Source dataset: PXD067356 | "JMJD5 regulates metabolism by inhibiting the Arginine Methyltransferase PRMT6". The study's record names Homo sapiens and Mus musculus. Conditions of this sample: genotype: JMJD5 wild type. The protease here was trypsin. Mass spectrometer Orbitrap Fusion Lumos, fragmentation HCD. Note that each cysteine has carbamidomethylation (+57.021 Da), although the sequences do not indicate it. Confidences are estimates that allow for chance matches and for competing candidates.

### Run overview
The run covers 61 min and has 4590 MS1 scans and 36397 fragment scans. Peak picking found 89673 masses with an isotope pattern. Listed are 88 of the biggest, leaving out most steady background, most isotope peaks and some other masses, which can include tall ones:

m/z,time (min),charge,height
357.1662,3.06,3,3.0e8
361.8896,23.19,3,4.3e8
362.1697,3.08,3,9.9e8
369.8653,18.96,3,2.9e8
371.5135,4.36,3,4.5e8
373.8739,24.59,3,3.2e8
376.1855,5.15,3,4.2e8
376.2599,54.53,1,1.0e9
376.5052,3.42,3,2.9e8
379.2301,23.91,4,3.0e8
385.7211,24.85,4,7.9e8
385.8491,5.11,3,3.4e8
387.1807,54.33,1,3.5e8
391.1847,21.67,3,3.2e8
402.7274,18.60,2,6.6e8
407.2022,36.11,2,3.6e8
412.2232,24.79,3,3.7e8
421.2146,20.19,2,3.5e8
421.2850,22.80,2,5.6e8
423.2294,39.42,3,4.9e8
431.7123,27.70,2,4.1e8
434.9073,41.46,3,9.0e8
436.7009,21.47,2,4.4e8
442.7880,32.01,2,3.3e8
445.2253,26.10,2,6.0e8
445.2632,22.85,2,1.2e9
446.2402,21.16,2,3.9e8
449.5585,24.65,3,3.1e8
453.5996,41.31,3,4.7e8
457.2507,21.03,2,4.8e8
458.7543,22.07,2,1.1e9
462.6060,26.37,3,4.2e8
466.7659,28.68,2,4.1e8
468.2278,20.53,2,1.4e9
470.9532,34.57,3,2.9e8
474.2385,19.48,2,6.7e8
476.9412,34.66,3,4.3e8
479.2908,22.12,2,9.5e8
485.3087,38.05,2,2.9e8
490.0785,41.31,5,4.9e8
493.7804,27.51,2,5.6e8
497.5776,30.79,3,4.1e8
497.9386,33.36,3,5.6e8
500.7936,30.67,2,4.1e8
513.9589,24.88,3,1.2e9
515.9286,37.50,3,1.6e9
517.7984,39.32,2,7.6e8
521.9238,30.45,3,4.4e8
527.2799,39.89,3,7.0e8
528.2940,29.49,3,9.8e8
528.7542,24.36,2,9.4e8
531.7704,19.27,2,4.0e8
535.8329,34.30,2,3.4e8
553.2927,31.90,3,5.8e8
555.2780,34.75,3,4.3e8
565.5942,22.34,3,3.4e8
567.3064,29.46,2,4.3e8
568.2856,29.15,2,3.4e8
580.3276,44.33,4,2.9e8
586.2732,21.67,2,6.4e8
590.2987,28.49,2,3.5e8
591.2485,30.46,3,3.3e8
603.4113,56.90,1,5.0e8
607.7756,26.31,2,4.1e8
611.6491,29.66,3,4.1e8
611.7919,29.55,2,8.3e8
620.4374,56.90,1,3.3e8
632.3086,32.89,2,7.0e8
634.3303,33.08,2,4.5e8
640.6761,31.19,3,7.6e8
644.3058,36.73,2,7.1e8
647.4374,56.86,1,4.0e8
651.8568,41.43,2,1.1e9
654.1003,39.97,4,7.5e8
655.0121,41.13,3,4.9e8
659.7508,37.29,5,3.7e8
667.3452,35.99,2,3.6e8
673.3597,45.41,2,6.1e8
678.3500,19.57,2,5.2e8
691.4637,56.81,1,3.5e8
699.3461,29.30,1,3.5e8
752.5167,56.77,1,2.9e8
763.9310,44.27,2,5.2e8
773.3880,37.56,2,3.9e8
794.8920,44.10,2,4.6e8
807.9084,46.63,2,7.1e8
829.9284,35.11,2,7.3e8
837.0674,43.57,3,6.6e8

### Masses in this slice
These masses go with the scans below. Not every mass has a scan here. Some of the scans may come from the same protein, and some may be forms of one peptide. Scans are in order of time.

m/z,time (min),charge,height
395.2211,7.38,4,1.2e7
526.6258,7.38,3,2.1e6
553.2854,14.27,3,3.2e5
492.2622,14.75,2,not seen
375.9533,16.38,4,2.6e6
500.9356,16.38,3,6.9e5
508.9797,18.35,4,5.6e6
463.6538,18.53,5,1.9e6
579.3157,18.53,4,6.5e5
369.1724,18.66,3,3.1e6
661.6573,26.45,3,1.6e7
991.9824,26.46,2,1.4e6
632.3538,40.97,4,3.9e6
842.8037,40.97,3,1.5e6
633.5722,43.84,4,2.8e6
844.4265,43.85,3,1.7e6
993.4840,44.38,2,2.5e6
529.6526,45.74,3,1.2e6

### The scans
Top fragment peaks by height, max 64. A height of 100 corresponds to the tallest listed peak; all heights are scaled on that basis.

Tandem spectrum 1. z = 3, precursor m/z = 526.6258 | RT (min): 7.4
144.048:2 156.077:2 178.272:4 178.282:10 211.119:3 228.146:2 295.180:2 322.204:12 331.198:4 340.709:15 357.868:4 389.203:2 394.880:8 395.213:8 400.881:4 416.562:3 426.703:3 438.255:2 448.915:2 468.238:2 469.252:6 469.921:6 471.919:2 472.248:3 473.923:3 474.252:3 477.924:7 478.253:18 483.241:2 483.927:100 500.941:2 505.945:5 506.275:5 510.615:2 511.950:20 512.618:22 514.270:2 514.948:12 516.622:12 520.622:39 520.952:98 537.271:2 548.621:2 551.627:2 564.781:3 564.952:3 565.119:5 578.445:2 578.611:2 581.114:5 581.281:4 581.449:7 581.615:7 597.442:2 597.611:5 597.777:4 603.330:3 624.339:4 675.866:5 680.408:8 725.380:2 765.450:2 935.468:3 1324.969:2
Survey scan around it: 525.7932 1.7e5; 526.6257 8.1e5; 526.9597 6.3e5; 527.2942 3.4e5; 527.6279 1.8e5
Match: ARRSTSFERRPSK (confidence 90%)
Peaks accounted for: parent-NH3+++ (520.95), parent-H2O+++ (520.62), y5++ (322.20), y11++ (675.87), b10++ (624.34), y3 (331.20), b8 (935.47), b2-NH3 (211.12), b2 (228.15), b8++ (468.24)

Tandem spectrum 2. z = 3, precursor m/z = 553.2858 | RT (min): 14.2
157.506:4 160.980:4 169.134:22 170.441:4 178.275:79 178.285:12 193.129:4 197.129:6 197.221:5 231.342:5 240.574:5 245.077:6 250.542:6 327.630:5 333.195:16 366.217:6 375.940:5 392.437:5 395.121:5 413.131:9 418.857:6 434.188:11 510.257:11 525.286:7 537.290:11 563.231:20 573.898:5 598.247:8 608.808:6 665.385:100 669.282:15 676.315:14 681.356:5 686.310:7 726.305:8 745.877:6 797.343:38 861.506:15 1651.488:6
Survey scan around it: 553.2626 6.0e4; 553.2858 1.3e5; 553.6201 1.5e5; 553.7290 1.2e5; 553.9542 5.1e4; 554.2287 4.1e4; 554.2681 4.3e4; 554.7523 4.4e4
Match: APEGGEGAQPVPGHARK (confidence 90%)
Peaks accounted for: y6 (665.39), b9 (797.34), y6++ (333.20), b8 (669.28), y8 (861.51), b7 (598.25)

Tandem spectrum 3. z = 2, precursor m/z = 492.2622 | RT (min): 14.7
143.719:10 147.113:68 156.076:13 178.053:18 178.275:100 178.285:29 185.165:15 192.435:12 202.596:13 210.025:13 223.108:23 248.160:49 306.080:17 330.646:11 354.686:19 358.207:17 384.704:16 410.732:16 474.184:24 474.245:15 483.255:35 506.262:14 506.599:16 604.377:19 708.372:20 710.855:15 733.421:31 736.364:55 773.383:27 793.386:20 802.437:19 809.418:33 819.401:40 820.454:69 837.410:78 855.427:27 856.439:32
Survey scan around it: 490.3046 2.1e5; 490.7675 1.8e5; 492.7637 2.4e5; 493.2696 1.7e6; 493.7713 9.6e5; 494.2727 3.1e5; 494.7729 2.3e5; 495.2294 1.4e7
Match: YSERSLTK (confidence 98%)
Peaks accounted for: b7 (837.41), y7 (820.45), y1 (147.11), b6 (736.36), y2 (248.16), b7-H2O (819.40), parent-H2O++ (483.26), a7 (809.42), y6 (733.42), a2 (223.11), a6 (708.37), y7-H2O (802.44), y5 (604.38), y6-H2O++ (358.21), y7++ (410.73)

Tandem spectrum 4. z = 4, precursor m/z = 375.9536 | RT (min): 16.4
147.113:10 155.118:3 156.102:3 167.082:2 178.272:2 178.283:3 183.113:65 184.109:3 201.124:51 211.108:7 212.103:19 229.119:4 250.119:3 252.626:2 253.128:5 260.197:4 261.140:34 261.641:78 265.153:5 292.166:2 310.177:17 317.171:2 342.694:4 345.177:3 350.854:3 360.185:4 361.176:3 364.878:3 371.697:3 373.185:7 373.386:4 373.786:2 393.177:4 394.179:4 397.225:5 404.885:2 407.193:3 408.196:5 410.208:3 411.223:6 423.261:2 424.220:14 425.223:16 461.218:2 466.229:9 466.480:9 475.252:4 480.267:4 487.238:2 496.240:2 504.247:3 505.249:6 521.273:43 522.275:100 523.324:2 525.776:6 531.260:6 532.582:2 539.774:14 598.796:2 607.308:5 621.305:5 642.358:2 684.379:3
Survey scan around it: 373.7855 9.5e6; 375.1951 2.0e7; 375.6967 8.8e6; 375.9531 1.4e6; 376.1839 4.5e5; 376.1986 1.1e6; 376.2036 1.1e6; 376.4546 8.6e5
Match: LREERHQEYLK (confidence 90%)
Peaks accounted for: b8++ (539.77), y1 (147.11), b8-NH3++ (531.26), b6++ (411.22), b9++ (621.31), y9-H2O++ (607.31), b5++ (342.69), b7++ (475.25), b8+++ (360.19), y2 (260.20), parent-NH3++++ (371.70), b5 (684.38), b7+++ (317.17), y3 (423.26)

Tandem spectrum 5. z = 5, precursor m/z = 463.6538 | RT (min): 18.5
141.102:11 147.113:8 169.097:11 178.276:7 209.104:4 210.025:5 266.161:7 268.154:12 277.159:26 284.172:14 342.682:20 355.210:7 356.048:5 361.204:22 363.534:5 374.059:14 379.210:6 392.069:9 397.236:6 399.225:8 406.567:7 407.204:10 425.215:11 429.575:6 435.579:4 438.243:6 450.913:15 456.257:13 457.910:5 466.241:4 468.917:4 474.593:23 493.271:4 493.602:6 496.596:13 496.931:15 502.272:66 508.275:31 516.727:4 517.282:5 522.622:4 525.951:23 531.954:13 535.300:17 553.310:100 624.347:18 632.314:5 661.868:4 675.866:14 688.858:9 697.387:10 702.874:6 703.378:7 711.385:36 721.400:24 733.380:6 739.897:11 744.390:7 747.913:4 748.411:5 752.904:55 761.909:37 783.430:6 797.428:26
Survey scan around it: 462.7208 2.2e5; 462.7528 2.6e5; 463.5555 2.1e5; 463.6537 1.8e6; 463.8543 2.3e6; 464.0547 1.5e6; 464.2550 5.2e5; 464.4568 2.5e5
Match: KLEGGGERRGAPAAATAPAPTAHK (confidence 90%)
Peaks accounted for: y5 (553.31), b16-H2O++ (752.90), b16++ (761.91), b15++ (711.39), b16+++ (508.28), b17++ (797.43), y5++ (277.16), y7 (721.40), b15+++ (474.59), y7++ (361.20), y6 (624.35), y5-H2O (535.30), b14+++ (450.91), y2 (284.17), b14++ (675.87), y4 (456.26), b17+++ (531.95), y5-H2O++ (268.15), AP internal (169.10), AP-CO internal (141.10), PTAH internal (407.20), y1 (147.11), y2-H2O (266.16), y3 (355.21), b15-NH3++ isotope (703.38), b15-NH3++ (702.87), y4-H2O (438.24), AH internal (209.10)

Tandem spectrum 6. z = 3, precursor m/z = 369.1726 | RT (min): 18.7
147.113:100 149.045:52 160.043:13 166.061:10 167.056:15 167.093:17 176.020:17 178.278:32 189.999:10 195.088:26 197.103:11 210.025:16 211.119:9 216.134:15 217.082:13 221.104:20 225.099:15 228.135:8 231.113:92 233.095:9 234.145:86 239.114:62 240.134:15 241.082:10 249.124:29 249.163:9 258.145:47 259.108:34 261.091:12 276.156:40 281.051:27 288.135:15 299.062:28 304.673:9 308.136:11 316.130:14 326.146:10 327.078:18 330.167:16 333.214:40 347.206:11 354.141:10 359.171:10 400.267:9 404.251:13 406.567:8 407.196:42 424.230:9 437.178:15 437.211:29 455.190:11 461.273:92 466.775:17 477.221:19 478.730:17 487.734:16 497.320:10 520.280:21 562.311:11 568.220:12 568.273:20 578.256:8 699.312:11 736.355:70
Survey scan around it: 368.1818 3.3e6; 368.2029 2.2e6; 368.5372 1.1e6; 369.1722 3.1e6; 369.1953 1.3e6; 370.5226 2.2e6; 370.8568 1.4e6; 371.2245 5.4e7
Match: MTHSELMEK (confidence 99%)
Peaks accounted for: y1 (147.11), y6 (736.36), y2-H2O (258.15), y3 (407.20), y2 (276.16), y7++ (437.21), y4 (520.28), y8-H2O++ (478.73), SEL internal (330.17), y8++ (487.73), b5-H2O (568.22), THS-H2O internal (308.14), THSE internal (455.19), b6 (699.31), HSE internal (354.14), THS internal (326.15), b2 (233.10)

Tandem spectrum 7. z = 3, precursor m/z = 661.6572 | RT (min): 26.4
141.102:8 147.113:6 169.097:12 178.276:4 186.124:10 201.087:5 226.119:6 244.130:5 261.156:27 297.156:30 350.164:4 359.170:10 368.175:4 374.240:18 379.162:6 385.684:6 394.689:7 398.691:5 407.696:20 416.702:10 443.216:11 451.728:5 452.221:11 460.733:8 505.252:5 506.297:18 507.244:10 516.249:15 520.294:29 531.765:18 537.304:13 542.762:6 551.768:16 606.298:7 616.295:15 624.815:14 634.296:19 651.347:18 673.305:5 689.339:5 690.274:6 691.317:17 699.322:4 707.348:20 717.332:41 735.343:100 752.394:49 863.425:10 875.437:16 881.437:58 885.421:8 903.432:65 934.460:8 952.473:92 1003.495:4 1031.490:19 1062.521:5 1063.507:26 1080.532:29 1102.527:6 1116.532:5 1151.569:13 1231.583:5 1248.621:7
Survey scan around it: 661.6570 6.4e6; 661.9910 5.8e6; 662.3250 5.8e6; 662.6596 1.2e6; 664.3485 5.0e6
Match: EYRGQTPAQAETNYLNK (confidence 99%)
Peaks accounted for: b6 (735.34), y8 (952.47), b8 (903.43), y7 (881.44), y6 (752.39), b6-H2O (717.33), PAQ internal (297.16), y9 (1080.53), y2 (261.16), y9-NH3 (1063.51), b7-H2O++ (407.70), a6 (707.35), b9 (1031.49), b5 (634.30), y5 (651.35), y3 (374.24), y9-H2O++ (531.77), a8 (875.44), b10++ (551.77), b11++ (616.30), b9++ (516.25), y11++ (624.82), y10 (1151.57), y4 (537.30), PA internal (169.10), b8-H2O++ (443.22), b8++ (452.22), b7++ (416.70), b6-H2O++ (359.17), y7-H2O (863.43), b9-H2O++ (507.24), PA-CO internal (141.10), b8-H2O (885.42), y8-H2O (934.46), y11 (1248.62), a5 (606.30), b10 (1102.53), b10-H2O++ (542.76), TNY internal (379.16), y1 (147.11), y9-H2O (1062.52), AE internal (201.09), YRGQ internal (505.25), y2-NH3 (244.13), a9 (1003.50), b6++ (368.18)

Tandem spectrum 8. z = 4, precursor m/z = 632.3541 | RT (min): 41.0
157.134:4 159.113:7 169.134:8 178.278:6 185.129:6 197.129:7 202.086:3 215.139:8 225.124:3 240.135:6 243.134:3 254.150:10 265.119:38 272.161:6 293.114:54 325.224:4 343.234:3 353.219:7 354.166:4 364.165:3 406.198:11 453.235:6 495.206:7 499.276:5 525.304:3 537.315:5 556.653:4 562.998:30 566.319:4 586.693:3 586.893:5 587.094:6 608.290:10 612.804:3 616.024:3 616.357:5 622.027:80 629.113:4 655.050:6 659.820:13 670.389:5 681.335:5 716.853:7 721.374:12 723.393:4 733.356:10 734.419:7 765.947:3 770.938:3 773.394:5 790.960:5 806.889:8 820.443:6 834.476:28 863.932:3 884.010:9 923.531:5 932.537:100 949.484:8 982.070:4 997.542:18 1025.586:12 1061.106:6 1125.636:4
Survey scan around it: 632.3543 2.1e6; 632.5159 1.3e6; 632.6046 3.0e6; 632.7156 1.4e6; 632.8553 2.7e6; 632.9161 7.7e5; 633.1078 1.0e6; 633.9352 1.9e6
Match: YEIASVPVSLQTLKPVTDRANPK (confidence 99%)
Peaks accounted for: y17++ (932.54), y17+++ (622.03), b2 (293.11), a2 (265.12), y15++ (834.48), y9 (997.54), y19++ (1025.59), b3 (406.20), IAS-H2O internal (254.15), y16++ (884.01), TL internal (215.14), VP-CO internal (169.13), VP internal (197.13), y13++ (734.42), y18+++ (655.05), IAS internal (272.16), y20++ (1061.11), IA internal (185.13), y12++ (670.39), y17-H2O++ (923.53), y9++ (499.28), y14++ (790.96), IA-CO internal (157.13), y10 (1125.64), y18++ (982.07), y15+++ (556.65), KPV internal (325.22), EI internal (243.13), PVSLQ internal (525.30), TLK internal (343.23), EI-H2O internal (225.12)

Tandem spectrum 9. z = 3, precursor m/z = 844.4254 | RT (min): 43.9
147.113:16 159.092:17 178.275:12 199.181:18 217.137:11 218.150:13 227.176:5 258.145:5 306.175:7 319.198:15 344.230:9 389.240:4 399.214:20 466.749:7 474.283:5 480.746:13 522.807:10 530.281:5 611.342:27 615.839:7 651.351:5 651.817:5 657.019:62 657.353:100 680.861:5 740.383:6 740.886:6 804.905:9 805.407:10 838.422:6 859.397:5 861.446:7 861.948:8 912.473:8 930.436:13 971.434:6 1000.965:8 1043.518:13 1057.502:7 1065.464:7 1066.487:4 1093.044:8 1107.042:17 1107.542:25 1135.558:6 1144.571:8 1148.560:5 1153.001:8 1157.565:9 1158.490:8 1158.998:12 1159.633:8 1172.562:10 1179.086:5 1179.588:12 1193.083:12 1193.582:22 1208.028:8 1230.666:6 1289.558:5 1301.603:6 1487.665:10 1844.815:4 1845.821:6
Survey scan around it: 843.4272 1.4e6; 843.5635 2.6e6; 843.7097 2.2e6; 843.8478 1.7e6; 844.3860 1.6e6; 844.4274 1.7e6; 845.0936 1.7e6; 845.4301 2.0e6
Match: MLAEREEALEEADELDRLVTAK (confidence 99%)
Peaks accounted for: b19++ isotope (1107.54), b21++ isotope (1193.58), b19++ (1107.04), y1 (147.11), y3 (319.20), b8 (930.44), y2 (218.15), b9 (1043.52), b21++ (1193.08), a2 (217.14), y9++ (522.81), b10 (1172.56), b13 (1487.67), y6++ (344.23), b20++ (1157.57), b17++ (1000.97), y10 (1159.63), a10 (1144.57), b18++ (1057.50), y11++ (615.84), y11 (1230.67), b11 (1301.60), b16 isotope (1845.82), parent-H2O+++ (838.42), y20-NH3++ (1135.56), b7 (859.40), b20-H2O++ (1148.56), b16 (1844.82)

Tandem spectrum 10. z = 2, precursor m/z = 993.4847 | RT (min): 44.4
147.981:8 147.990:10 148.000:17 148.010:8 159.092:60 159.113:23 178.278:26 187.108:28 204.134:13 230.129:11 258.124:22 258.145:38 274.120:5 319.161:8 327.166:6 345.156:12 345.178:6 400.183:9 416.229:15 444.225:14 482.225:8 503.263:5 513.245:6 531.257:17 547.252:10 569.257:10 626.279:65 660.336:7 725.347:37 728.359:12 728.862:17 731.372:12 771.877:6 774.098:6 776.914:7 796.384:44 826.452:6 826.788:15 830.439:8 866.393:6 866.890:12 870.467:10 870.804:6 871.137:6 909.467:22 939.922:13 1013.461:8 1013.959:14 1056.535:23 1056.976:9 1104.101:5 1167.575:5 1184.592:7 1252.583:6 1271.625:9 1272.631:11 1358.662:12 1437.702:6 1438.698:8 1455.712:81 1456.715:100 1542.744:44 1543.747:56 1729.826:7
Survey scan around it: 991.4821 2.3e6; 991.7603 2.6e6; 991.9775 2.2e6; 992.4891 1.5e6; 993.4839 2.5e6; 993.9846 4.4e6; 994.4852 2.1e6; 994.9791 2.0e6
Match: SVAWSPSSQFLAVGSYDGK (confidence 99%)
Peaks accounted for: y14 isotope (1456.72), y14 (1455.71), y6 (626.28), imm(W) (159.09), y15 isotope (1543.75), y15 (1542.74), y8 (796.38), b3 (258.15), y7 (725.35), b2 (187.11), a2 (159.11), y10 (1056.54), AW internal (258.12), y9 (909.47), b5 (531.26), y14++ isotope (728.86), a4 (416.23), b4 (444.23), y2 (204.13), y13 (1358.66), AWS internal (345.16), y14++ (728.36), AW-CO internal (230.13), y12 isotope (1272.63), PSSQF internal (547.25), y5 (569.26), PSSQ internal (400.18), y12 (1271.63), y3 (319.16), y4 (482.23), y14-NH3 (1438.70), PSSQFL internal (660.34), y11 (1184.59), y14-H2O (1437.70), y15++ (771.88), b5-H2O (513.25), a5 (503.26), WS internal (274.12), y11-NH3 (1167.58)

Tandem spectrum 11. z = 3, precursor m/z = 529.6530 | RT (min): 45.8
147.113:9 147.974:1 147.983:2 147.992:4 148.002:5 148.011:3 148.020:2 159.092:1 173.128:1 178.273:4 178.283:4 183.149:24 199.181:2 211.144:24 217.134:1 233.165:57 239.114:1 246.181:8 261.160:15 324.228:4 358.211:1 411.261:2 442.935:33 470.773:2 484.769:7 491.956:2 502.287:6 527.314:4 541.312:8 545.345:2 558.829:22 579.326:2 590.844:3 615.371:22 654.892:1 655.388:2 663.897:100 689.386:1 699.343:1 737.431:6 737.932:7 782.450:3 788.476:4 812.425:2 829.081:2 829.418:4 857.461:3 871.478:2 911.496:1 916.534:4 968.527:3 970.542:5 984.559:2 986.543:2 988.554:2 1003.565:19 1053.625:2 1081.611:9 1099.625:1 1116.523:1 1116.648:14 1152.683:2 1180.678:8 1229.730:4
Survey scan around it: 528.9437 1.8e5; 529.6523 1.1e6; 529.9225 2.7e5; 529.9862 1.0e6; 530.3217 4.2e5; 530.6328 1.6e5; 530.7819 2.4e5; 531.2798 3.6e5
Match: IFPLISQSRWLVK (confidence 99%)
Peaks accounted for: y11++ (663.90), a2 (233.17), y11+++ (442.94), PL internal (211.14), PL-CO internal (183.15), y9++ (558.83), y10++ (615.37), y8 (1003.57), b2 (261.16), y9 (1116.65), y1 (147.11), y2 (246.18), y12++ isotope (737.93), y12++ (737.43), y8++ (502.29), PLI internal (324.23), y7 (916.53), y10 (1229.73), y6 (788.48), b7-NH3 (782.45), y11-NH3++ (655.39), y12+++ (491.96), y8-NH3 (986.54), PLIS internal (411.26), y4 (545.35), b3 (358.21), y9-NH3 (1099.63), imm(W) (159.09), y11-H2O++ (654.89)

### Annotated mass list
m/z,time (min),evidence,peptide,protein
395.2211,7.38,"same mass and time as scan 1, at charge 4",ARRSTSFERRPSK,EPB41L5
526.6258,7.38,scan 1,ARRSTSFERRPSK,EPB41L5
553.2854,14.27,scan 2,APEGGEGAQPVPGHARK,BCOR
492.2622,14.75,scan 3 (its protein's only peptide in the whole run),YSERSLTK,ELP3 (rests on one peptide)
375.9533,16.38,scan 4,LREERHQEYLK,NOL12
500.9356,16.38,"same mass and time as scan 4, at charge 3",LREERHQEYLK,NOL12
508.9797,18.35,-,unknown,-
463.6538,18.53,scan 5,KLEGGGERRGAPAAATAPAPTAHK,H1-10
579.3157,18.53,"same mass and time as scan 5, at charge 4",KLEGGGERRGAPAAATAPAPTAHK,H1-10
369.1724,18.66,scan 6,MTHSELMEK,BCOR
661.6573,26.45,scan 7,EYRGQTPAQAETNYLNK,EPB41L5
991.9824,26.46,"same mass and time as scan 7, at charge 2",EYRGQTPAQAETNYLNK,EPB41L5
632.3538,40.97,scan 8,YEIASVPVSLQTLKPVTDRANPK,WRAP73
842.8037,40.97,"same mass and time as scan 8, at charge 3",YEIASVPVSLQTLKPVTDRANPK,WRAP73
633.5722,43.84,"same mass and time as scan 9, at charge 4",MLAEREEALEEADELDRLVTAK,NOL12
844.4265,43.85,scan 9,MLAEREEALEEADELDRLVTAK,NOL12
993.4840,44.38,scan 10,SVAWSPSSQFLAVGSYDGK,WRAP73
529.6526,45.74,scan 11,IFPLISQSRWLVK,ARHGEF5

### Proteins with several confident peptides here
- Scans 1 and 7: 2 peptides of Band 4.1-like protein 5 (EPB41L5, Q9HCM4). These scans cover residues 207-223 and 361-373 of its 733 residues.
- Scans 2 and 6: 2 peptides of BCL-6 corepressor (BCOR, Q6W2J9). These scans cover residues 396-412 and 1569-1577 of its 1755 residues.
- Scans 4 and 9: 2 peptides of Nucleolar protein 12 (NOL12, Q9UGY1). These scans cover residues 60-92 of its 213 residues.
- Scans 8 and 10: 2 peptides of WD repeat-containing protein WRAP73 (WRAP73, Q9P2S5). These scans cover residues 228-246 and 308-330 of its 460 residues.